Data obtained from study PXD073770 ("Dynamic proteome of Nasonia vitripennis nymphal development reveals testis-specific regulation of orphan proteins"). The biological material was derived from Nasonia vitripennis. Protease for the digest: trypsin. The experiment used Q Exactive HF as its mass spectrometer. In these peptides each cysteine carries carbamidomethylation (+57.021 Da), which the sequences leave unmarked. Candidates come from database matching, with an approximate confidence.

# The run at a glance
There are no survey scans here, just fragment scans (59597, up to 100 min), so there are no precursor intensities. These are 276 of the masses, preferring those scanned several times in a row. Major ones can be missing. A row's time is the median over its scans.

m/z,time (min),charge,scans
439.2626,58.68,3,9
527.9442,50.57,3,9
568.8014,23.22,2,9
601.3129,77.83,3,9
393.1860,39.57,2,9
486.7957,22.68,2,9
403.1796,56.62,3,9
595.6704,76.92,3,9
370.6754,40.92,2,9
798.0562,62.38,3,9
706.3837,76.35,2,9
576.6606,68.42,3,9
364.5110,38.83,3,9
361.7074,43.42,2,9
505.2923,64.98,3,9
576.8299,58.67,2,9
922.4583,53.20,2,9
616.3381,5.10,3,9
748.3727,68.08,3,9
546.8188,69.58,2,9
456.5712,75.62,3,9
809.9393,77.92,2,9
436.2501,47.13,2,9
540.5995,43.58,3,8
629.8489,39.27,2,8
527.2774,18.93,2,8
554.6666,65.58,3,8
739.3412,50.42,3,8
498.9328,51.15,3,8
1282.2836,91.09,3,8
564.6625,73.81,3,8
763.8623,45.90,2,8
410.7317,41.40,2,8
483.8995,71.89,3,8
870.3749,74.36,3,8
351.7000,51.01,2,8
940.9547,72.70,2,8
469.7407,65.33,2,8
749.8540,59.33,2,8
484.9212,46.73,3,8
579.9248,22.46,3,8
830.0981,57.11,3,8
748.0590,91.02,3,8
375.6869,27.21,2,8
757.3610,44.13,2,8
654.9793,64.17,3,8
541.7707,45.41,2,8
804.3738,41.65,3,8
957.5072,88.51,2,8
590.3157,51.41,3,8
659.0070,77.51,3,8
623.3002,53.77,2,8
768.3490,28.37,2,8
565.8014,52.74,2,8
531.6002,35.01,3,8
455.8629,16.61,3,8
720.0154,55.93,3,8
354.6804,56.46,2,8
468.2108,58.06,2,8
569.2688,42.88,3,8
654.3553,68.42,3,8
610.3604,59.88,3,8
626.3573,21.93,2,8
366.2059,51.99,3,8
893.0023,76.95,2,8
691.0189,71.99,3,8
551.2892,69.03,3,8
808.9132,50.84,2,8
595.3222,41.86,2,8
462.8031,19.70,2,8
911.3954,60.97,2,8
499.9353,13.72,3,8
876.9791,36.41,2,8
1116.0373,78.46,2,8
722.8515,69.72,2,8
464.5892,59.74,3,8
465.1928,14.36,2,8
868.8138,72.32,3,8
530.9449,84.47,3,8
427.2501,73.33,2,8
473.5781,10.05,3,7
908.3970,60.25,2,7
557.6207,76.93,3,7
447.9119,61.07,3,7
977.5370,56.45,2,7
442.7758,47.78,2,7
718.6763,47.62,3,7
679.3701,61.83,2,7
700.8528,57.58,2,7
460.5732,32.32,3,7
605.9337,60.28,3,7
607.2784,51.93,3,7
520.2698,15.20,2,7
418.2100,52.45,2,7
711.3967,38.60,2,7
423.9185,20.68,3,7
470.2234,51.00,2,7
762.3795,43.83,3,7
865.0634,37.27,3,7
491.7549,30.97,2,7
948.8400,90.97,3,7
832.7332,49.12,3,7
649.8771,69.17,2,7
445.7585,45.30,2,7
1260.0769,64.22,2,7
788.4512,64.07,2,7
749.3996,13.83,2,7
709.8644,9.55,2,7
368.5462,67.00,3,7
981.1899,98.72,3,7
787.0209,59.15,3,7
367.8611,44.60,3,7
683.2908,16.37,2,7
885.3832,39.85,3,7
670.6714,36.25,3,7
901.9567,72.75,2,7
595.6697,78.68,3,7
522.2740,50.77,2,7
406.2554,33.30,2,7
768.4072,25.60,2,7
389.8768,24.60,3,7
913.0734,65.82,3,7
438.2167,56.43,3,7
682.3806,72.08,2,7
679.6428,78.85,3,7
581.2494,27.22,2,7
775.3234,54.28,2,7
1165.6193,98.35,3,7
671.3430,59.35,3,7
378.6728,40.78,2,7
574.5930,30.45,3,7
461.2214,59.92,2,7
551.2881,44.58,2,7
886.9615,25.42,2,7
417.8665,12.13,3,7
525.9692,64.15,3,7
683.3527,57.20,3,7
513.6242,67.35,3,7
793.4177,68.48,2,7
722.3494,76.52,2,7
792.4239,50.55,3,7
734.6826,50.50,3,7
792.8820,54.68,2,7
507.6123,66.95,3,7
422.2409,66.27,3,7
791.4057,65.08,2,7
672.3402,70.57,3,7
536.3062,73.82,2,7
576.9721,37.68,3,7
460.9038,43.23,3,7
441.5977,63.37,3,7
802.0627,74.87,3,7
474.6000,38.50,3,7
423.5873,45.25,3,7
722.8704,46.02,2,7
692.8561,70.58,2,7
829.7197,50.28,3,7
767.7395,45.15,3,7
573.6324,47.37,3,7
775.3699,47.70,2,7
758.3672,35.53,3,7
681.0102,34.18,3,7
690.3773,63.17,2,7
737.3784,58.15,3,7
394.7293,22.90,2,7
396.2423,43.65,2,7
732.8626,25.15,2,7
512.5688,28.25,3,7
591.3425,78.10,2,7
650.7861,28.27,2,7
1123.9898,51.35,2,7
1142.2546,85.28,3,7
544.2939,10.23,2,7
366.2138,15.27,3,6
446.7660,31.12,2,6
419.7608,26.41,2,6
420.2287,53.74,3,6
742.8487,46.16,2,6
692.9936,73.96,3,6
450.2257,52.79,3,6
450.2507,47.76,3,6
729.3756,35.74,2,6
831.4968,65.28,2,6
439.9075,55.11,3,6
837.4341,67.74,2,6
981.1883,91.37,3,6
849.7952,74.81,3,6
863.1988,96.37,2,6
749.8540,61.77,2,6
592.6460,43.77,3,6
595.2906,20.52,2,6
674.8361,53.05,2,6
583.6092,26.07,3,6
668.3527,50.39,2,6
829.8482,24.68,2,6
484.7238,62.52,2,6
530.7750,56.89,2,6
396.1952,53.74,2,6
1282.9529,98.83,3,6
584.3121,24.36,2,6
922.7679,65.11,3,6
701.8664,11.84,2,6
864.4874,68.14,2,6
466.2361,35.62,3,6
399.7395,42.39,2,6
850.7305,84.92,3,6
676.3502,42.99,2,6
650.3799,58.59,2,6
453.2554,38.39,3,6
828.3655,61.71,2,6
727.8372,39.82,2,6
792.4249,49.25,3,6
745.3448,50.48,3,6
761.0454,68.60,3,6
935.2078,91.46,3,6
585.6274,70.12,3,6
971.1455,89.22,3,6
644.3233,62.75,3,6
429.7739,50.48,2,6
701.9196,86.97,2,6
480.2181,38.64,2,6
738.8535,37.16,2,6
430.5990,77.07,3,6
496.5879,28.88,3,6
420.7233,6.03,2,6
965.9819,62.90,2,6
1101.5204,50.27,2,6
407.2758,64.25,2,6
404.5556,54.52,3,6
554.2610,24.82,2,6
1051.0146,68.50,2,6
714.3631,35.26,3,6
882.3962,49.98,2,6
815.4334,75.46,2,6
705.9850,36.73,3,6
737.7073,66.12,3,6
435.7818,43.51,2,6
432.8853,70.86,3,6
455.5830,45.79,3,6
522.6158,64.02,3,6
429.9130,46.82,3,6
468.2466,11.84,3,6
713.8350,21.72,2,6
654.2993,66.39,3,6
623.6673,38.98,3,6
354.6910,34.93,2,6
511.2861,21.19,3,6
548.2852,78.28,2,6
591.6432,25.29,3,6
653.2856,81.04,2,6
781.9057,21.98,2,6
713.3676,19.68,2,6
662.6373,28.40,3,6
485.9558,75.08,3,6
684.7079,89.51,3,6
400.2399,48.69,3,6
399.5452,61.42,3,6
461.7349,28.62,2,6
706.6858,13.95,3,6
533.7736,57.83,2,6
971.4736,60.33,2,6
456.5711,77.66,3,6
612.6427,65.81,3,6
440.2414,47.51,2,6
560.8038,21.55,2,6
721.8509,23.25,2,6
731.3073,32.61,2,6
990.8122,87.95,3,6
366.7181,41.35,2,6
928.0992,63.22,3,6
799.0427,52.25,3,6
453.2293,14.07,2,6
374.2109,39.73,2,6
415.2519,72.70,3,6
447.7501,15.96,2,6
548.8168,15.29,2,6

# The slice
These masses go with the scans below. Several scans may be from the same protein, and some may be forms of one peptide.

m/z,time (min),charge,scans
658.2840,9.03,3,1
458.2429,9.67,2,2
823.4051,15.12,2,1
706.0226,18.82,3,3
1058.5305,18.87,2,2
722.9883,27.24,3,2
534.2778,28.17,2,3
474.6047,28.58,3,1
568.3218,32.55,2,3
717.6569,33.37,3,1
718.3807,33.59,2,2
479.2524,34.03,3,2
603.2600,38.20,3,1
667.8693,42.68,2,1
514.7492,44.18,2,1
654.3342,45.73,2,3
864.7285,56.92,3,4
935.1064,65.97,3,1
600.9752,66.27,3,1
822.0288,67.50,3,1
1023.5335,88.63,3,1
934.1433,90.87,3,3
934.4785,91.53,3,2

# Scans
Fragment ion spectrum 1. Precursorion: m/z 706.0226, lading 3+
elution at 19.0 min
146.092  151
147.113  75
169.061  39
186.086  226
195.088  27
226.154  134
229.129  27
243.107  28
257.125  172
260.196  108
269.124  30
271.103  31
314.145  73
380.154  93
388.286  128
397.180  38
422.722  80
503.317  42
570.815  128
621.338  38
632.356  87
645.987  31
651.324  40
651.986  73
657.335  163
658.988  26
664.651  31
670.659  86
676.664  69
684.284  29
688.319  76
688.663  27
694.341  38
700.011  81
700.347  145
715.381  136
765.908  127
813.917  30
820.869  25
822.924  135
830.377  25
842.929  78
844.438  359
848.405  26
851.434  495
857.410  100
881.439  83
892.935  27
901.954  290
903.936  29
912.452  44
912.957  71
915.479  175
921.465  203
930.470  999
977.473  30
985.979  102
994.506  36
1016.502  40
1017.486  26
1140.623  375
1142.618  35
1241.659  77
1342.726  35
Peak labels:
* 147.113 = y(1)+
* 186.086 = internal GQ
* 226.154 = internal PK
* 229.129 = a(3)+
* 243.107 = internal GQG
* 257.125 = b(3)+
* 260.196 = y(2)+
* 314.145 = b(4)+
* 388.286 = y(3)+
* 397.180 = b(5)-H2O+
* 422.722 = y(7)++
* 503.317 = y(4)+
* 570.815 = y(10)++
* 621.338 = y(11)++
* 632.356 = y(5)+
* 700.011 = parent-H2O+++
* 700.347 = parent-NH3+++
* 715.381 = y(13)++
* 765.908 = y(14)++
* 813.917 = y(15)-H2O++
* 822.924 = y(15)++
* 842.929 = y(16)-NH3++
* 844.438 = y(7)+
* 851.434 = y(16)++
* 901.954 = y(17)++
* 915.479 = y(8)+
* 921.465 = y(18)-H2O++
* 930.470 = y(18)++
* 985.979 = y(19)-NH3++
* 994.506 = y(19)++
* 1140.623 = y(10)+
* 1241.659 = y(11)+
* 1342.726 = y(12)+
Call: AGQGTGNTSTTPKAPDEDKIK
Confidence in the match: very high, 99%
Alternatives: none in contention
Source protein: RRM domain-containing protein (A0A7M7QTA2)

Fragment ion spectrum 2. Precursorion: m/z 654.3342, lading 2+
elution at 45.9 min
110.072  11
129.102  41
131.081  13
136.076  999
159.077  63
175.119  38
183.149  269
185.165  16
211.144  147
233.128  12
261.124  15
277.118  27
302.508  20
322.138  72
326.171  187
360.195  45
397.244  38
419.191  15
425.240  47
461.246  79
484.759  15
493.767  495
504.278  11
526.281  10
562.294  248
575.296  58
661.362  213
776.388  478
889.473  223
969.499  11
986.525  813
Peak labels:
* 131.081 = a(2)+
* 136.076 = imm Y
* 159.077 = b(2)+
* 175.119 = y(1)+
* 183.149 = internal PL-CO
* 211.144 = internal PL
* 233.128 = internal YP-CO
* 261.124 = internal YP
* 322.138 = b(3)+
* 326.171 = internal PLD
* 360.195 = y(3)+
* 419.191 = b(4)+
* 425.240 = internal PLDV
* 461.246 = y(4)+
* 484.759 = y(9)-H2O++
* 493.767 = y(9)++
* 562.294 = y(5)+
* 575.296 = y(10)++
* 661.362 = y(6)+
* 776.388 = y(7)+
* 889.473 = y(8)+
* 969.499 = y(9)-NH3+
* 986.525 = y(9)+
Call: TGYPLDVTTGQR
Confidence in the match: very high, 99%
Alternatives: none in contention
Source protein: RRM domain-containing protein (A0A7M7QTA2)

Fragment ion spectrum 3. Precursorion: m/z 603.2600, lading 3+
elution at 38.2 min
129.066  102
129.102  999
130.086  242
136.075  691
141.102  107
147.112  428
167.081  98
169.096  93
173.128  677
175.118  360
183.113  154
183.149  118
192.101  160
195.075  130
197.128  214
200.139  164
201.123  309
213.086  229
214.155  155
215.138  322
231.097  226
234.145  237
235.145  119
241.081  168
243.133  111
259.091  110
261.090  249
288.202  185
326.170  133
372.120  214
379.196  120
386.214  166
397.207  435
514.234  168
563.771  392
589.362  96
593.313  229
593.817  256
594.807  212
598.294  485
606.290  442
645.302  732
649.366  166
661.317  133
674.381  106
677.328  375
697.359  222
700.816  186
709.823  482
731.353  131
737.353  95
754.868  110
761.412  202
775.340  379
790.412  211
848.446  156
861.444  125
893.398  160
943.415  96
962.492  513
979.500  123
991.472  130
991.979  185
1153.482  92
Peak labels:
* 129.102 = y(1)-H2O+
* 130.086 = y(1)-NH3+
* 136.075 = imm Y
* 147.112 = y(1)+
* 231.097 = a(2)+
* 234.145 = y(2)+
* 241.081 = b(2)-H2O+
* 259.091 = b(2)+
* 372.120 = b(3)-H2O+
* 379.196 = y(3)-H2O+
* 397.207 = y(3)+
* 514.234 = y(8)++
* 563.771 = y(9)++
* 645.302 = y(10)++
* 700.816 = y(11)-H2O++
* 709.823 = y(11)++
* 775.340 = y(12)++
Call: EEMEYVERTEDYSK
Confidence in the match: very high, 99%
Alternatives: none in contention
Source protein: RRM domain-containing protein (A0A7M7QTA2)
Probable co-eluting peptide: QINSGDSITIR (2+), giving y(1)+ 175.118, y(2)+ 288.202, y(5)+ 589.362, y(7)+ 761.412, y(8)+ 848.446, y(9)+ 962.492

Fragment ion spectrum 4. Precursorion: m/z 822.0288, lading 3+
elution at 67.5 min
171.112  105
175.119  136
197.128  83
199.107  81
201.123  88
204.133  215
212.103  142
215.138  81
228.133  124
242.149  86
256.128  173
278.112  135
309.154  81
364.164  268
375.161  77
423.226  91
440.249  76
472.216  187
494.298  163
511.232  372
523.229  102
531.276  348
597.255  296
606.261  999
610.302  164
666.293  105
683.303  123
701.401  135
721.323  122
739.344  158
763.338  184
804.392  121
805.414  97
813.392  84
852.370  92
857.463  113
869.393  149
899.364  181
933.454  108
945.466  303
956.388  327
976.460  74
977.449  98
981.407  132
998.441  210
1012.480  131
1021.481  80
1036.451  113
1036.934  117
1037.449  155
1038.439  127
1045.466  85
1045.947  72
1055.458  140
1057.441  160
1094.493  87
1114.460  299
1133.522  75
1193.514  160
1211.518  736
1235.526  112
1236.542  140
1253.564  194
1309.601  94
Peak labels:
* 171.112 = internal PT-CO
* 199.107 = internal PT
* 204.133 = y(2)+
* 212.103 = internal PN
* 256.128 = internal GPT
* 278.112 = b(3)+
* 309.154 = internal PPN
* 364.164 = y(3)+
* 375.161 = b(4)+
* 472.216 = b(5)+
* 511.232 = y(4)+
* 597.255 = y(11)-H2O++
* 606.261 = y(11)++
* 610.302 = y(5)+
* 666.293 = b(7)-NH3+
* 683.303 = b(7)+
* 721.323 = y(6)-H2O+
* 739.344 = y(6)+
* 852.370 = b(8)-NH3+
* 869.393 = b(8)+
* 899.364 = y(7)+
* 956.388 = y(8)+
* 981.407 = b(9)-NH3+
* 998.441 = b(9)+
* 1036.451 = y(19)-H2O++
* 1036.934 = y(19)-NH3++
* 1037.449 = b(10)-H2O+
* 1038.439 = b(10)-NH3+
* 1045.466 = y(19)++
* 1055.458 = b(10)+
* 1057.441 = y(9)+
* 1114.460 = y(10)+
* 1193.514 = y(11)-H2O+
* 1211.518 = y(11)+
* 1235.526 = b(12)-H2O+
* 1236.542 = b(12)-NH3+
* 1253.564 = b(12)+
Call: YGGPPPNWEGPTPGTGCEVFCGK
Confidence in the match: very high, 99%
Alternatives: none in contention
Source protein: RRM domain-containing protein (A0A7M7QTA2)

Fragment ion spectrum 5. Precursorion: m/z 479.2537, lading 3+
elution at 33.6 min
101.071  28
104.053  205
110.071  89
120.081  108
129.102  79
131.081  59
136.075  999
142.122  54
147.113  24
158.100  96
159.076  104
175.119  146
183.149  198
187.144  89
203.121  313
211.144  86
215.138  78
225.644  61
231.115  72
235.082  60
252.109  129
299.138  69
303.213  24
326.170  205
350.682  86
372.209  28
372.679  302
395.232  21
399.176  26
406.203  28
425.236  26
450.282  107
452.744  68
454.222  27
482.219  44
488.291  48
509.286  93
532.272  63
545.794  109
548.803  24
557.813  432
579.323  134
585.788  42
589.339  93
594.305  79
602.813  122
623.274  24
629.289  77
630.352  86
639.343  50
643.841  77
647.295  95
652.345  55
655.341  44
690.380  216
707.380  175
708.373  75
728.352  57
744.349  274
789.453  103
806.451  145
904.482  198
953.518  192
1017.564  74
Relative to scan 2, this peptide measures about 128.09 Da heavier. Recurring here: that scan's b(2)+. Moved by the same mass: that scan's y(3)+ to 488.291 (y(4)+ here), y(4)+ to 589.339 (y(5)+ here), y(5)+ to 690.380 (y(6)+ here), y(6)+ to 789.453 (y(7)+ here), y(7)+ to 904.482 (y(8)+ here).
Peak labels:
* 101.071 = imm Q
* 129.102 = y(1)-H2O+
* 131.081 = a(2)+
* 136.075 = imm Y
* 147.113 = y(1)+
* 159.076 = b(2)+
* 183.149 = internal PL-CO
* 211.144 = internal PL
* 303.213 = y(2)+
* 326.170 = internal PLD
* 372.209 = y(10)+++
* 395.232 = y(7)++
* 425.236 = internal PLDV
* 452.744 = y(8)++
* 488.291 = y(4)+
* 509.286 = y(9)++
* 532.272 = b(5)+
* 548.803 = y(10)-H2O++
* 557.813 = y(10)++
* 589.339 = y(5)+
* 629.289 = b(6)-H2O+
* 639.343 = y(11)++
* 647.295 = b(6)+
* 690.380 = y(6)+
* 728.352 = b(7)-H2O+
* 789.453 = y(7)+
* 904.482 = y(8)+
* 1017.564 = y(9)+
Call: TGYPLDVTTGQRK
Confidence in the match: high, 90%
Alternatives: none in contention
Source protein: RRM domain-containing protein (A0A7M7QTA2)

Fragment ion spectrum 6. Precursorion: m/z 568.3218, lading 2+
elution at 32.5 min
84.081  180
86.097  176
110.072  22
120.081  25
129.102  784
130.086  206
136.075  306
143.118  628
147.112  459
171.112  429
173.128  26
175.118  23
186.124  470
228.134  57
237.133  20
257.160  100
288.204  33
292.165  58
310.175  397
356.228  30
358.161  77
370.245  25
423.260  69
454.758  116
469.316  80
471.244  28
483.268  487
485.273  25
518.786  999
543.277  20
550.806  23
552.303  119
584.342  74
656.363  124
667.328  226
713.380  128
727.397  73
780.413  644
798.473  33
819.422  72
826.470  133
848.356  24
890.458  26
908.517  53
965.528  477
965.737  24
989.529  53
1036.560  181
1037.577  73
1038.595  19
Peak labels:
* 84.081 = imm K-NH3
* 86.097 = imm L/I
* 129.102 = y(1)-H2O+
* 130.086 = y(1)-NH3+
* 136.075 = imm Y
* 143.118 = a(2)+
* 147.112 = y(1)+
* 171.112 = b(2)+
* 186.124 = internal GK
* 228.134 = b(3)+
* 257.160 = internal AGK
* 292.165 = y(2)-H2O+
* 310.175 = y(2)+
* 356.228 = b(4)+
* 358.161 = internal LDE
* 370.245 = internal AGKL
* 423.260 = y(3)+
* 454.758 = y(7)++
* 469.316 = b(5)+
* 471.244 = internal LDEI
* 483.268 = y(8)++
* 518.786 = y(9)++
* 552.303 = y(4)+
* 584.342 = b(6)+
* 667.328 = y(5)+
* 713.380 = b(7)+
* 780.413 = y(6)+
* 798.473 = a(8)+
* 826.470 = b(8)+
* 908.517 = y(7)+
* 965.528 = y(8)+
* 989.529 = b(9)+
* 1036.560 = y(9)+
Call: VAGKLDEIYK
Confidence in the match: very high, 99%
Alternatives: none in contention
Source protein: RRM domain-containing protein (A0A7M7QTA2)

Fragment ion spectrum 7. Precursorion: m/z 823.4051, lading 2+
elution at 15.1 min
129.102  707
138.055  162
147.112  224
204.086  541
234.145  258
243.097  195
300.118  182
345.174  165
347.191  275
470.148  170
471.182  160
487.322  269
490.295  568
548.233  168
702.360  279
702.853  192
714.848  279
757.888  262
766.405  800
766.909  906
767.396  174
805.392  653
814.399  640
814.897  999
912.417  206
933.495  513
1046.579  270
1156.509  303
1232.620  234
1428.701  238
Peak labels:
* 129.102 = y(1)-H2O+
* 147.112 = y(1)+
* 234.145 = y(2)+
* 243.097 = b(2)+
* 300.118 = b(3)+
* 345.174 = y(3)-NH3+
* 471.182 = b(5)+
* 490.295 = y(4)+
* 702.360 = y(13)++
* 805.392 = y(7)+
* 814.399 = parent-H2O++
* 814.897 = parent-NH3++
* 933.495 = y(8)+
* 1046.579 = y(9)+
* 1156.509 = b(11)+
Call: [Acetyl]-AEGNGEIKAEDKQSK
Confidence in the match: very high, 99%
Alternatives: none in contention
Source protein: RRM domain-containing protein (A0A7M7QTA2)

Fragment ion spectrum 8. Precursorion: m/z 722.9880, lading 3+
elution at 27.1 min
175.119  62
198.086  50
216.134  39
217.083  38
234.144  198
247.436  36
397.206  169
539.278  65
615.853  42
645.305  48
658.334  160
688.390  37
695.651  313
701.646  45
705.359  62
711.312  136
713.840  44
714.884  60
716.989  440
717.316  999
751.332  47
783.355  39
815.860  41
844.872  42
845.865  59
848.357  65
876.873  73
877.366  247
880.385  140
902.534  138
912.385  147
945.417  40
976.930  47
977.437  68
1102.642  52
Against scan 3, the neutral mass is about 359.18 Da heavier. The peaks in common include that scan's y(2)+, y(3)+ and y(10)++.
Peak labels:
* 198.086 = b(2)-H2O+
* 216.134 = y(2)-H2O+
* 234.144 = y(2)+
* 397.206 = y(3)+
* 645.305 = y(10)++
* 716.989 = parent-H2O+++
* 717.316 = parent-NH3+++
* 876.873 = b(14)-H2O++
* 877.366 = b(14)-NH3++
* 880.385 = y(14)-CH4SO++
* 912.385 = y(14)++
Call: QSKEEM[Oxidation]EYVERTEDYSK
Confidence in the match: high, 90%
Alternatives: none in contention
Source protein: RRM domain-containing protein (A0A7M7QTA2)

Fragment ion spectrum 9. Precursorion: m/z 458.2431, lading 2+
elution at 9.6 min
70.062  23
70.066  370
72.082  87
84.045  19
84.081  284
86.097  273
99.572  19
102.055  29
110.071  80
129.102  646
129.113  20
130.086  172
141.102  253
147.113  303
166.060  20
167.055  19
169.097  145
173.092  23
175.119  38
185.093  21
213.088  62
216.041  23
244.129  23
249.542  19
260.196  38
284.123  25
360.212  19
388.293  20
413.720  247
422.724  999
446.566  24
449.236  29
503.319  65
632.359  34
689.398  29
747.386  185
Compared with scan 1, the neutral mass is about 1200.57 Da lighter. Recurring here: scan 1's y(1)+, y(2)+, y(3)+, y(4)+, y(5)+ and y(7)++.
Peak labels:
* 70.066 = imm P
* 84.045 = imm E-H2O
* 84.081 = imm K-NH3
* 86.097 = imm L/I
* 102.055 = imm E
* 129.102 = y(1)-H2O+
* 130.086 = y(1)-NH3+
* 141.102 = a(2)+
* 147.113 = y(1)+
* 169.097 = b(2)+
* 185.093 = internal PD-CO
* 213.088 = internal PD
* 244.129 = internal DK
* 260.196 = y(2)+
* 284.123 = b(3)+
* 388.293 = y(3)+
* 413.720 = y(7)-H2O++
* 422.724 = y(7)++
* 449.236 = parent-H2O++
* 503.319 = y(4)+
* 632.359 = y(5)+
* 747.386 = y(6)+
Call: APDEDKIK
Confidence in the match: very high, 99%
Alternatives: none in contention
Source protein: RRM domain-containing protein (A0A7M7QTA2)

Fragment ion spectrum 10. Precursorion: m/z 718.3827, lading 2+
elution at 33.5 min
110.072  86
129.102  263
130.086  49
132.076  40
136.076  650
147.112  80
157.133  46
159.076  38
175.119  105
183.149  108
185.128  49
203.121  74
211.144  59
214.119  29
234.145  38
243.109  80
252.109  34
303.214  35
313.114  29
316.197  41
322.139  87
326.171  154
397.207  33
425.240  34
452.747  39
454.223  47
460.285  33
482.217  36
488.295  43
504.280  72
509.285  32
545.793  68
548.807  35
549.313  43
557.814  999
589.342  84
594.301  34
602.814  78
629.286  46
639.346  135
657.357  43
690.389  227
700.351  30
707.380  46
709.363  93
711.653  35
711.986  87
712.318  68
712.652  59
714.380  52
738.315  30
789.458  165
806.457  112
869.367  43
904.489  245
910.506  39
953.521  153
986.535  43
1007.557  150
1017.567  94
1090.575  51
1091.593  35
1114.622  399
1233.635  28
The same neutral mass as scan 5, at another charge and at about the same time. Shared peaks include scan 5's y(6)+, y(7)+, y(8)+, y(8)++, y(9)+, y(9)++, y(10)++ and y(11)++.
Peak labels:
* 129.102 = y(1)-H2O+
* 130.086 = y(1)-NH3+
* 136.076 = imm Y
* 147.112 = y(1)+
* 159.076 = b(2)+
* 183.149 = internal PL-CO
* 211.144 = internal PL
* 303.214 = y(2)+
* 322.139 = b(3)+
* 326.171 = internal PLD
* 425.240 = internal PLDV
* 452.747 = y(8)++
* 488.295 = y(4)+
* 509.285 = y(9)++
* 548.807 = y(10)-H2O++
* 549.313 = y(10)-H2O++ isotope
* 557.814 = y(10)++
* 589.342 = y(5)+
* 639.346 = y(11)++
* 690.389 = y(6)+
* 789.458 = y(7)+
* 904.489 = y(8)+
* 1017.567 = y(9)+
* 1114.622 = y(10)+
Call: TGYPLDVTTGQRK
Confidence in the match: very high, 99%
Alternatives: none in contention
Source protein: RRM domain-containing protein (A0A7M7QTA2)

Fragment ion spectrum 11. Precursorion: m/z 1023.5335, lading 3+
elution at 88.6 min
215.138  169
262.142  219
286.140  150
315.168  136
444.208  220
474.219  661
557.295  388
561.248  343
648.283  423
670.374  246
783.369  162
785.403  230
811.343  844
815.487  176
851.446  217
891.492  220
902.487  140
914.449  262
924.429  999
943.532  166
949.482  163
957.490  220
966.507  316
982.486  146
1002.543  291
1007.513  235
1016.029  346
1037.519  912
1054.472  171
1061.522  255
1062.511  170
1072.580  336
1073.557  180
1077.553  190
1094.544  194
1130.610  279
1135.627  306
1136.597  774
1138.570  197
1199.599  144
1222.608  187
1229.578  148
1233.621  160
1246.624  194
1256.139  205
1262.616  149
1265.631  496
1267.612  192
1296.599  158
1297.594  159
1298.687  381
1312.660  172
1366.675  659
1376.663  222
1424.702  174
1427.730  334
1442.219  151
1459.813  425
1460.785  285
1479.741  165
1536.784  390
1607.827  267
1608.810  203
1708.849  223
Peak labels:
* 215.138 = internal LT
* 262.142 = y(2)+
* 315.168 = b(3)+
* 444.208 = b(4)+
* 474.219 = y(4)+
* 557.295 = b(5)+
* 561.248 = y(5)+
* 648.283 = y(6)+
* 670.374 = b(6)+
* 785.403 = b(7)+
* 811.343 = y(7)+
* 851.446 = b(16)++
* 902.487 = y(17)-H2O++
* 914.449 = b(8)+
* 924.429 = y(8)+
* 957.490 = b(18)-H2O++
* 966.507 = b(18)++
* 1007.513 = b(19)-NH3++
* 1016.029 = b(19)++
* 1037.519 = y(9)+
* 1061.522 = b(9)+
* 1072.580 = b(20)++
* 1077.553 = y(20)++
* 1136.597 = y(10)+
* 1199.599 = y(22)++
* 1246.624 = b(11)+
* 1256.139 = y(23)++
* 1265.631 = y(11)+
* 1366.675 = y(12)+
* 1460.785 = b(13)+
* 1479.741 = y(13)+
* 1536.784 = y(14)+
* 1607.827 = y(15)+
* 1708.849 = y(16)+
Call: GKEEILDEFGKLTAGLTEVIIYSSPDDK at M+1
Confidence in the match: very high, 99%
Alternatives: none in contention
Source protein: a variant or close relative of RRM domain-containing protein (A0A7M7QTA2)

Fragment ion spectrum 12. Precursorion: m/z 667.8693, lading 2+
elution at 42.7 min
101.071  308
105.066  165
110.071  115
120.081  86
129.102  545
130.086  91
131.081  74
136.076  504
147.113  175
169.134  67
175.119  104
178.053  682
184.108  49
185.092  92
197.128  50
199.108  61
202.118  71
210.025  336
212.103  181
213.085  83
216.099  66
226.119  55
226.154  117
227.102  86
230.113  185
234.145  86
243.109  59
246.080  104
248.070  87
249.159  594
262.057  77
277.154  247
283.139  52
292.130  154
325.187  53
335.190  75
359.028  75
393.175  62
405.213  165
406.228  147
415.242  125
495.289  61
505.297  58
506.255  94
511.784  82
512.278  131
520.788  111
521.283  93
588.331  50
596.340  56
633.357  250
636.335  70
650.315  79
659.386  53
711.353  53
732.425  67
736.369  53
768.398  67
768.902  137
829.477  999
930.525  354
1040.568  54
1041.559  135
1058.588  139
Peak labels:
* 101.071 = imm Q
* 129.102 = y(1)-H2O+
* 130.086 = y(1)-NH3+
* 136.076 = imm Y
* 147.113 = y(1)+
* 169.134 = internal PV-CO
* 197.128 = internal PV
* 199.108 = internal TP
* 202.118 = internal QT-CO
* 212.103 = internal QT-H2O
* 230.113 = internal QT
* 234.145 = y(2)+
* 249.159 = a(2)+
* 277.154 = b(2)+
* 292.130 = internal YQ
* 325.187 = internal PVGA
* 335.190 = y(3)+
* 393.175 = internal YQT
* 405.213 = b(3)+
* 406.228 = y(4)+
* 415.242 = y(9)++
* 495.289 = internal PVGAVA
* 505.297 = y(5)+
* 506.255 = b(4)+
* 520.788 = y(11)-H2O++
* 521.283 = y(11)-NH3++
* 633.357 = y(7)+
* 732.425 = y(8)+
* 829.477 = y(9)+
* 930.525 = y(10)+
* 1040.568 = y(11)-H2O+
* 1041.559 = y(11)-NH3+
* 1058.588 = y(11)+
Call: LYQTPVGAVATSK
Confidence in the match: very high, 99%
Alternatives: none in contention
Source protein: Protein unzipped (A0A7M7QVR6)

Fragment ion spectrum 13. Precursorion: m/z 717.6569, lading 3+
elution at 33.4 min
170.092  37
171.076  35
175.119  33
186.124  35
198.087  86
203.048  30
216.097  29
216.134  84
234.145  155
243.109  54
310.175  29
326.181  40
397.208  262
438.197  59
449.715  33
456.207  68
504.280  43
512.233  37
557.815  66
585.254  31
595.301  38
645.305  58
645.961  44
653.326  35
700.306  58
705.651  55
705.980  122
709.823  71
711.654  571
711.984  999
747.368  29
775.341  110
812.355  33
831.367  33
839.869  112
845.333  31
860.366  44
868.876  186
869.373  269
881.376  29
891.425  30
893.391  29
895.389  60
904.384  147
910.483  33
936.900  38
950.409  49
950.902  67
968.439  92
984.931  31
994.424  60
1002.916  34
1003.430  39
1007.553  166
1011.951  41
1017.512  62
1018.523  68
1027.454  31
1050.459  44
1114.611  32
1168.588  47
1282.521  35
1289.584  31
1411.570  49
Against scan 8, the neutral mass is about 15.99 Da lighter. Recurring here: scan 8's y(2)+, y(3)+ and y(10)++. Moved by the same mass, divided by the ion's charge: that scan's y(14)++ to 904.384.
Peak labels:
* 198.087 = b(2)-H2O+
* 216.097 = b(2)+
* 216.134 = y(2)-H2O+
* 234.145 = y(2)+
* 326.181 = b(3)-H2O+
* 397.208 = y(3)+
* 449.715 = y(7)++
* 456.207 = b(4)-NH3+
* 512.233 = y(4)+
* 585.254 = b(5)-NH3+
* 645.305 = y(10)++
* 645.961 = y(15)+++
* 709.823 = y(11)++
* 711.654 = parent-H2O+++
* 711.984 = parent-NH3+++
* 775.341 = y(12)++
* 831.367 = y(13)-NH3++
* 839.869 = y(13)++
* 845.333 = b(7)-NH3+
* 868.876 = b(14)-H2O++
* 869.373 = b(14)-NH3++
* 895.389 = y(14)-H2O++
* 904.384 = y(14)++
* 950.409 = b(15)-H2O++
* 950.902 = b(15)-NH3++
* 968.439 = y(15)++
* 994.424 = b(16)-NH3++
* 1002.916 = b(16)++
* 1003.430 = y(16)-NH3++
* 1011.951 = y(16)++
* 1027.454 = y(8)+
* 1289.584 = y(10)+
Call: QSKEEMEYVERTEDYSK
Confidence in the match: very high, 99%
Alternatives: none in contention
Source protein: RRM domain-containing protein (A0A7M7QTA2)

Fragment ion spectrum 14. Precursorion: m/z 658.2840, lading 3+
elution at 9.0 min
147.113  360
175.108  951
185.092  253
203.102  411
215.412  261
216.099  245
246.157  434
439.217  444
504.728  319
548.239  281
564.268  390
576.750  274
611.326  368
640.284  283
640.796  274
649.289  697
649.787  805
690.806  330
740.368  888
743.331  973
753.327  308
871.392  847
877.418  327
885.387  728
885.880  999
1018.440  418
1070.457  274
Peak labels: none
Call: not identified

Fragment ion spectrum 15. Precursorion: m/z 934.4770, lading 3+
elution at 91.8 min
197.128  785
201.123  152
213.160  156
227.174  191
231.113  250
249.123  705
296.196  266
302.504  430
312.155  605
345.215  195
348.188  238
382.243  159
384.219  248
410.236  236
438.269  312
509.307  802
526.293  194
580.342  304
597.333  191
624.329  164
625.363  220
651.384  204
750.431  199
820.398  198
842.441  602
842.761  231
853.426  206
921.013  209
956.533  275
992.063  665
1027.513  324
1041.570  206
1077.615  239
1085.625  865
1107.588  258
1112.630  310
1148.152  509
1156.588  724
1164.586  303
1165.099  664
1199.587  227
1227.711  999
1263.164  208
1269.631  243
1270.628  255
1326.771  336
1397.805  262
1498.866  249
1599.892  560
Peak labels:
* 249.123 = a(2)+
* 348.188 = y(3)+
* 1027.513 = y(9)+
* 1164.586 = y(21)++
* 1269.631 = y(11)+
* 1270.628 = b(23)++
Call: EFPVDGALNVLTQFLESNLEHVSNK at M+1
Confidence in the match: very low, 25%
Alternatives: EFPVDGALN[Deamidated]VLTQFLESNLEHVSNK [very low, 20%]; EFPVDGALNVLTQ[Deamidated]FLESNLEHVSNK [very low, 5%]
Source protein: RRM domain-containing protein (A0A7M7QTA2), if the peptide is right

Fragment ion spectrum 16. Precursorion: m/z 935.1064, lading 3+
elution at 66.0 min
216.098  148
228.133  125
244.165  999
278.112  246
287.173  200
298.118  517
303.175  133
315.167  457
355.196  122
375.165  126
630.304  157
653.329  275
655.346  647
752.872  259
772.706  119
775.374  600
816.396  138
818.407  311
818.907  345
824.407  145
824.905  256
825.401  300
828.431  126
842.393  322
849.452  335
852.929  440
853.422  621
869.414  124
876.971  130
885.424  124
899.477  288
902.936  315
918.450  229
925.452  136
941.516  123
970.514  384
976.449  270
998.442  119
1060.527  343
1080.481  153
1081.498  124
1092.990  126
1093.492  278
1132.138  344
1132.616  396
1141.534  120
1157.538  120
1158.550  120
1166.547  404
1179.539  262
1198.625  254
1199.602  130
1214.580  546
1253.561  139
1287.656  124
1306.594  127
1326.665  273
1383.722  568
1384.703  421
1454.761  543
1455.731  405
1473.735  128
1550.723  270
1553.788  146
Peak labels:
* 216.098 = internal GTG
* 244.165 = y(2)+
* 278.112 = b(3)+
* 375.165 = b(4)+
* 775.374 = y(14)++
* 849.452 = y(7)+
* 902.936 = y(17)++
* 998.442 = b(9)+
* 1157.538 = y(21)-NH3++
* 1214.580 = y(22)++
* 1253.561 = b(12)+
Call: YGGPPPNWEGPTPGTGCEVFCGKIPK at M+1
Confidence in the match: low, 60%
Alternatives: none in contention
Source protein: RRM domain-containing protein (A0A7M7QTA2), if the peptide is right

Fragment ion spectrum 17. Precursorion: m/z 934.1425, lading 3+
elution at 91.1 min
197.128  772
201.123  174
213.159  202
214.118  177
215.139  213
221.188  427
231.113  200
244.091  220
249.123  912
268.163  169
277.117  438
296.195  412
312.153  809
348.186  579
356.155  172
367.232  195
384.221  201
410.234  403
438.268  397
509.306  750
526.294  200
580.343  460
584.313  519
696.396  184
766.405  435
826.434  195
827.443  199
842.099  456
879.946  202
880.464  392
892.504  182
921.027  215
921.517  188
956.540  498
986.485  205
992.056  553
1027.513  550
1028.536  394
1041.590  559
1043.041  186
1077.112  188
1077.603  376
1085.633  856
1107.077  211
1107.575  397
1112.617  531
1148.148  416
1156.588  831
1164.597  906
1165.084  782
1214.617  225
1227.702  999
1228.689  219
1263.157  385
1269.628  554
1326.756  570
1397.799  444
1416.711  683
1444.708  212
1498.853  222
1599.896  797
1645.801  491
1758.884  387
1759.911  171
Peak labels:
* 244.091 = internal DGA
* 249.123 = a(2)+
* 277.117 = b(2)+
* 312.153 = internal PVD
* 348.186 = y(3)+
* 356.155 = b(3)-H2O+
* 584.313 = y(5)+
* 826.434 = y(7)+
* 827.443 = y(7)+ isotope
* 842.099 = y(23)+++
* 879.946 = y(15)++
* 1027.513 = y(9)+
* 1043.041 = y(18)++
* 1107.077 = y(20)++
* 1107.575 = y(20)++ isotope
* 1164.597 = y(21)++
* 1269.628 = y(11)+
* 1416.711 = y(12)+
* 1645.801 = y(14)+
* 1758.884 = y(15)+
Call: EFPVDGALNVLTQFLESNLEHVSNK
Confidence in the match: very high, 99%
Alternatives: none in contention
Source protein: RRM domain-containing protein (A0A7M7QTA2)

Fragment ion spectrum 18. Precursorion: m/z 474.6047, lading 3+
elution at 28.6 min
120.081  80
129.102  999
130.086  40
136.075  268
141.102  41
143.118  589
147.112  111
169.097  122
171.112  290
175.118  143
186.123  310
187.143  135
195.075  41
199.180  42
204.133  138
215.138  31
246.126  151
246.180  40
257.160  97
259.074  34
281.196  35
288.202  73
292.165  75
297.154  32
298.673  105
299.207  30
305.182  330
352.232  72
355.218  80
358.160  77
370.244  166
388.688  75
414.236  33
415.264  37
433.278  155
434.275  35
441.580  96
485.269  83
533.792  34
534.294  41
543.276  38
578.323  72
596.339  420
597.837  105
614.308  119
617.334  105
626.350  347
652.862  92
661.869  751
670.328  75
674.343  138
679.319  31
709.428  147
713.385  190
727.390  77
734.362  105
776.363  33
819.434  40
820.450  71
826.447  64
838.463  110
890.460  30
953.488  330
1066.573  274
Against scan 6, this peptide measures about 286.16 Da heavier. The peaks in common include scan 6's b(2)+, b(7)+ and y(1)+. Moved by the same mass: scan 6's y(2)+ to 596.339 (y(5)+ here), y(3)+ to 709.428 (y(6)+ here), y(4)+ to 838.463 (y(7)+ here), y(5)+ to 953.488 (y(8)+ here), y(6)+ to 1066.573 (y(9)+ here).
Peak labels:
* 129.102 = y(1)-H2O+
* 130.086 = y(1)-NH3+
* 136.075 = imm Y
* 143.118 = a(2)+
* 147.112 = y(1)+
* 171.112 = b(2)+
* 186.123 = y(2)-H2O+
* 204.133 = y(2)+
* 257.160 = internal AGK
* 292.165 = internal YK
* 298.673 = y(5)++
* 299.207 = internal GKL
* 305.182 = y(3)+
* 355.218 = y(6)++
* 358.160 = internal LDE
* 370.244 = internal AGKL
* 414.236 = internal GKLD
* 415.264 = y(4)-H2O+
* 433.278 = y(4)+
* 441.580 = y(12)+++
* 533.792 = y(9)++
* 534.294 = internal EIYK
* 578.323 = y(5)-H2O+
* 596.339 = y(5)+
* 597.837 = y(10)++
* 617.334 = y(11)-H2O++
* 626.350 = y(11)++
* 652.862 = y(12)-H2O++
* 661.869 = y(12)++
* 709.428 = y(6)+
* 713.385 = b(7)+
* 820.450 = y(7)-H2O+
* 838.463 = y(7)+
* 953.488 = y(8)+
* 1066.573 = y(9)+
Call: VAGKLDEIYKTGK
Confidence in the match: very high, 99%
Alternatives: none in contention
Source protein: RRM domain-containing protein (A0A7M7QTA2)

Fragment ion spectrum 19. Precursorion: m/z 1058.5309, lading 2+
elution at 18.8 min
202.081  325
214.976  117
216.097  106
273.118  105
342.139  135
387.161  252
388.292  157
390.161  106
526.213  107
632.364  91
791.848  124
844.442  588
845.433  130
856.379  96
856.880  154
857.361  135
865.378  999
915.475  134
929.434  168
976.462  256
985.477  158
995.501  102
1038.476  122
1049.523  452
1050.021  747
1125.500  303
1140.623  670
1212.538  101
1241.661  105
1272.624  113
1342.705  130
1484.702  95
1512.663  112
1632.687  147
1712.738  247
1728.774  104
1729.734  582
The same neutral mass as scan 1, at another charge and at about the same time. Recurring here: scan 1's y(3)+, y(5)+, y(7)+, y(8)+, y(10)+, y(11)+ and y(12)+.
Peak labels:
* 216.097 = internal NT
* 273.118 = internal TGN
* 388.292 = y(3)+
* 632.364 = y(5)+
* 844.442 = y(7)+
* 856.379 = b(18)-NH3++
* 856.880 = b(18)-NH3++ isotope
* 857.361 = b(10)-H2O+
* 915.475 = y(8)+
* 976.462 = b(20)-H2O++
* 985.477 = b(20)++
* 1049.523 = parent-H2O++
* 1050.021 = parent-NH3++
* 1140.623 = y(10)+
* 1241.661 = y(11)+
* 1272.624 = b(14)+
* 1342.705 = y(12)+
* 1484.702 = b(16)+
* 1728.774 = b(18)+
Call: AGQGTGNTSTTPKAPDEDKIK
Confidence in the match: high, 90%
Alternatives: none in contention
Source protein: RRM domain-containing protein (A0A7M7QTA2)

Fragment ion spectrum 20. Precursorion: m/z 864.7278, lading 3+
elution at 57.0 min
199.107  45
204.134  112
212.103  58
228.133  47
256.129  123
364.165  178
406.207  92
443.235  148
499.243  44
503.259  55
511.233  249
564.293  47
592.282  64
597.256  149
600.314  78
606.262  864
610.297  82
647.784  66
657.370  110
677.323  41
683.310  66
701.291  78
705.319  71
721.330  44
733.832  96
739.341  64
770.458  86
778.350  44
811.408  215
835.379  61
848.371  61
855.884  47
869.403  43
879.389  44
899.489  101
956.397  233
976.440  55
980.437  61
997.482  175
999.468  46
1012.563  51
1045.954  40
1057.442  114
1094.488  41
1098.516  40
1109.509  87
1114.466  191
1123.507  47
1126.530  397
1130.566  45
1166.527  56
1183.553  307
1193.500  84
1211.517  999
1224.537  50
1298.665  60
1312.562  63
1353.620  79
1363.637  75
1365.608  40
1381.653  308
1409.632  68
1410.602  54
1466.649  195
Against scan 4, the neutral mass is about 128.10 Da heavier. Recurring here: scan 4's y(4)+, y(5)+, y(6)+, y(8)+, y(9)+, y(10)+, y(11)+ and y(11)++. Moved by the same mass: scan 4's b(3)+ to 406.207 (b(4)+ here), b(4)+ to 503.259 (b(5)+ here), b(5)+ to 600.314 (b(6)+ here), b(7)+ to 811.408 (b(8)+ here), b(8)+ to 997.482 (b(9)+ here).
Peak labels:
* 199.107 = internal PT
* 204.134 = y(2)+
* 212.103 = internal PN
* 256.129 = internal GPT
* 364.165 = y(3)+
* 406.207 = b(4)+
* 499.243 = b(9)++
* 503.259 = b(5)+
* 511.233 = y(4)+
* 592.282 = b(11)++
* 597.256 = y(11)-H2O++
* 600.314 = b(6)+
* 606.262 = y(11)++
* 610.297 = y(5)+
* 647.784 = y(12)-H2O++
* 705.319 = y(13)++
* 721.330 = y(6)-H2O+
* 739.341 = y(6)+
* 811.408 = b(8)+
* 956.397 = y(8)+
* 997.482 = b(9)+
* 1057.442 = y(9)+
* 1109.509 = b(10)-NH3+
* 1114.466 = y(10)+
* 1126.530 = b(10)+
* 1166.527 = b(11)-NH3+
* 1183.553 = b(11)+
* 1193.500 = y(11)-H2O+
* 1211.517 = y(11)+
* 1312.562 = y(12)+
* 1363.637 = b(13)-H2O+
* 1381.653 = b(13)+
* 1466.649 = y(14)+
Call: KYGGPPPNWEGPTPGTGCEVFCGK
Confidence in the match: very high, 99%
Alternatives: none in contention
Source protein: RRM domain-containing protein (A0A7M7QTA2)
Probable co-eluting peptide: GNHKGDLFNGQQDGNIEITLPNGR (3+), giving y(4)+ 443.235, y(6)+ 657.370, y(8)+ 899.489, y(12)+ 1298.665

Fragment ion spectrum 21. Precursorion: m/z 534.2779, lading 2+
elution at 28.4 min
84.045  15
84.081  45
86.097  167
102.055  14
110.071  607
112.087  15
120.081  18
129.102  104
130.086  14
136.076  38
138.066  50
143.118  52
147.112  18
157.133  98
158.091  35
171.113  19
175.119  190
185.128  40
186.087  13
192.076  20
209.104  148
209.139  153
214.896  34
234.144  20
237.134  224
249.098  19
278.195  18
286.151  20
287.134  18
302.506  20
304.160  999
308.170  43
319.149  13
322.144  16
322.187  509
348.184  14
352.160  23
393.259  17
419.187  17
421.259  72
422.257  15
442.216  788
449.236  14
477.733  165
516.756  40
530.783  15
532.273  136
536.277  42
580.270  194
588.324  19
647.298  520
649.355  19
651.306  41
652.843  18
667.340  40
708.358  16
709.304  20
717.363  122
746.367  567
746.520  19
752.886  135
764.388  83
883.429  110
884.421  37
Peak labels:
* 84.045 = imm E-H2O
* 86.097 = imm L/I
* 102.055 = imm E
* 110.071 = imm H
* 112.087 = imm R-NH3
* 157.133 = a(2)+
* 158.091 = y(1)-NH3+
* 175.119 = y(1)+
* 185.128 = b(2)+
* 209.104 = internal AH
* 209.139 = internal HV-CO
* 237.134 = internal HV
* 286.151 = y(2)-H2O+
* 287.134 = y(2)-NH3+
* 304.160 = y(2)+
* 308.170 = internal AHV
* 322.187 = b(3)+
* 352.160 = internal HVD
* 393.259 = a(4)+
* 419.187 = y(3)+
* 421.259 = b(4)+
* 442.216 = y(7)++
* 477.733 = y(8)++
* 532.273 = y(4)+
* 536.277 = b(5)+
* 647.298 = y(5)+
* 746.367 = y(6)+
* 764.388 = b(7)+
* 883.429 = y(7)+
Call: LAHVDLDER
Confidence in the match: very high, 99%
Alternatives: none in contention
Source protein: RRM domain-containing protein (A0A7M7QTA2)

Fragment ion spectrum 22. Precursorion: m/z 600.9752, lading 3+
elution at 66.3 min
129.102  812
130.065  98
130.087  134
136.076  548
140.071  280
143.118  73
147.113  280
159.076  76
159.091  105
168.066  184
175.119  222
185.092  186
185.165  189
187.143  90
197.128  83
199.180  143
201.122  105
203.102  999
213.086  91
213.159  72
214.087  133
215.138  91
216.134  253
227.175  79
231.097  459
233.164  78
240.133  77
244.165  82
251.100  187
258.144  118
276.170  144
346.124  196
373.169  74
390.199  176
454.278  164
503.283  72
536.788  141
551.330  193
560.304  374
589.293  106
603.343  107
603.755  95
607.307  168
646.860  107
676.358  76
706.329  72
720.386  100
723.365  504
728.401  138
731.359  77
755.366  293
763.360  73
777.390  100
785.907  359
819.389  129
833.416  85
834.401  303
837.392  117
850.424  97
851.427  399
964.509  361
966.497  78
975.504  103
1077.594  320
Peak labels:
* 129.102 = y(1)-H2O+
* 130.087 = y(1)-NH3+
* 136.076 = imm Y
* 147.113 = y(1)+
* 199.180 = internal LI-CO
* 203.102 = a(2)+
* 213.086 = b(2)-H2O+
* 216.134 = internal SK
* 227.175 = internal LI
* 231.097 = b(2)+
* 251.100 = internal YS
* 258.144 = y(2)-H2O+
* 346.124 = b(3)+
* 373.169 = y(3)-NH3+
* 390.199 = y(3)+
* 503.283 = y(4)+
* 560.304 = y(5)+
* 603.343 = y(10)++
* 646.860 = y(11)++
* 723.365 = y(6)+
* 728.401 = y(12)++
* 777.390 = y(13)-NH3++
* 785.907 = y(13)++
* 819.389 = b(7)-H2O+
* 833.416 = y(7)-H2O+
* 834.401 = y(7)-NH3+
* 837.392 = b(7)+
* 850.424 = y(14)++
* 851.427 = y(7)+
* 964.509 = y(8)+
* 1077.594 = y(9)+
Call: TEDYSKLIQYGLNEK
Confidence in the match: very high, 99%
Alternatives: none in contention
Source protein: RRM domain-containing protein (A0A7M7QTA2)

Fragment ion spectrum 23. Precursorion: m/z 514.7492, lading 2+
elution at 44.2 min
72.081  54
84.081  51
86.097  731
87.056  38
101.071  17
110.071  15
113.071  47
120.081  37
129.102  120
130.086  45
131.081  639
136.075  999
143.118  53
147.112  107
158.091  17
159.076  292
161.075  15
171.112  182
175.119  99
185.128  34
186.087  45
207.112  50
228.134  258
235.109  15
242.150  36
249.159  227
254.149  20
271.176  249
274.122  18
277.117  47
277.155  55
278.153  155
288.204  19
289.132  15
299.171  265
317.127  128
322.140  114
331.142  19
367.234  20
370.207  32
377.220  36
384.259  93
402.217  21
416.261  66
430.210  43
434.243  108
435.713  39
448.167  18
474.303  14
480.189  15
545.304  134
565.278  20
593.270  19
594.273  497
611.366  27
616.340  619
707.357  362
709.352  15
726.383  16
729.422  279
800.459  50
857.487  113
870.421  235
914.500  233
Peak labels:
* 72.081 = imm V
* 84.081 = imm K-NH3
* 86.097 = imm L/I
* 129.102 = y(1)-H2O+
* 130.086 = y(1)-NH3+
* 131.081 = a(2)+
* 136.075 = imm Y
* 147.112 = y(1)+
* 159.076 = b(2)+
* 207.112 = internal AY-CO
* 235.109 = internal AY
* 249.159 = internal YL-CO
* 274.122 = internal LC
* 277.155 = internal YL
* 278.153 = y(2)+
* 317.127 = internal CGV
* 322.140 = b(3)+
* 331.142 = internal LCG
* 377.220 = y(3)+
* 430.210 = internal LCGV
* 434.243 = y(4)+
* 435.713 = y(7)++
* 448.167 = internal CGVM
* 594.273 = y(5)+
* 707.357 = y(6)+
* 870.421 = y(7)+
Call: SAYLCGVMK
Confidence in the match: very high, 99%
Alternatives: none in contention
Source protein: RRM domain-containing protein (A0A7M7QTA2)
Probable co-eluting peptide: LGGAIAEQLR (2+), giving b(2)+ 171.112, y(1)+ 175.119, b(3)+ 228.134, y(2)+ 288.204, b(4)+ 299.171, y(3)+ 416.261, y(4)+ 545.304, y(5)+ 616.340, y(6)+ 729.422, y(7)+ 800.459, y(8)+ 857.487, y(9)+ 914.500

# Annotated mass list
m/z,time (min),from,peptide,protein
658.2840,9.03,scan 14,no label,-
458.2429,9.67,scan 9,APDEDKIK,RRM domain-containing protein (A0A7M7QTA2)
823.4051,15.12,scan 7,[Acetyl]-AEGNGEIKAEDKQSK,RRM domain-containing protein (A0A7M7QTA2)
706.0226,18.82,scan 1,AGQGTGNTSTTPKAPDEDKIK,RRM domain-containing protein (A0A7M7QTA2)
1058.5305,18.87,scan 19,AGQGTGNTSTTPKAPDEDKIK,RRM domain-containing protein (A0A7M7QTA2)
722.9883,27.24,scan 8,QSKEEM[Oxidation]EYVERTEDYSK,RRM domain-containing protein (A0A7M7QTA2)
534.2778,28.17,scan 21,LAHVDLDER,RRM domain-containing protein (A0A7M7QTA2)
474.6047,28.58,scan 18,VAGKLDEIYKTGK,RRM domain-containing protein (A0A7M7QTA2)
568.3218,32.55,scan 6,VAGKLDEIYK,RRM domain-containing protein (A0A7M7QTA2)
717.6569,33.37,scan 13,QSKEEMEYVERTEDYSK,RRM domain-containing protein (A0A7M7QTA2)
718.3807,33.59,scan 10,TGYPLDVTTGQRK,RRM domain-containing protein (A0A7M7QTA2)
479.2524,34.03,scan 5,TGYPLDVTTGQRK,RRM domain-containing protein (A0A7M7QTA2)
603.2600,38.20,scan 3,EEMEYVERTEDYSK,RRM domain-containing protein (A0A7M7QTA2)
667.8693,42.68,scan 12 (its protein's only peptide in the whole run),LYQTPVGAVATSK,Protein unzipped (A0A7M7QVR6) (rests on one peptide)
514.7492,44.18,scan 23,SAYLCGVMK,RRM domain-containing protein (A0A7M7QTA2)
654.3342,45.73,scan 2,TGYPLDVTTGQR,RRM domain-containing protein (A0A7M7QTA2)
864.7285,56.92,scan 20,KYGGPPPNWEGPTPGTGCEVFCGK,RRM domain-containing protein (A0A7M7QTA2)
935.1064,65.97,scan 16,YGGPPPNWEGPTPGTGCEVFCGKIPK at M+1 (uncertain),"RRM domain-containing protein (A0A7M7QTA2), if the peptide is right"
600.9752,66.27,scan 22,TEDYSKLIQYGLNEK,RRM domain-containing protein (A0A7M7QTA2)
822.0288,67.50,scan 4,YGGPPPNWEGPTPGTGCEVFCGK,RRM domain-containing protein (A0A7M7QTA2)
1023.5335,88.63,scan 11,GKEEILDEFGKLTAGLTEVIIYSSPDDK at M+1,a variant or close relative of RRM domain-containing protein (A0A7M7QTA2)
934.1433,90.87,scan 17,EFPVDGALNVLTQFLESNLEHVSNK,RRM domain-containing protein (A0A7M7QTA2)
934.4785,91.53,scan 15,EFPVDGALNVLTQFLESNLEHVSNK at M+1 (only a guess),"RRM domain-containing protein (A0A7M7QTA2), if the peptide is right"

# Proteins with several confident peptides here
- Scans 1, 2, 3, 4, 5, 6, 7, 8, 9, 10, 11, 13, 17, 18, 19, 20, 21, 22 and 23: 16 peptides of RRM domain-containing protein (A0A7M7QTA2) or of its close relatives. Scans 15 and 16 may belong here too.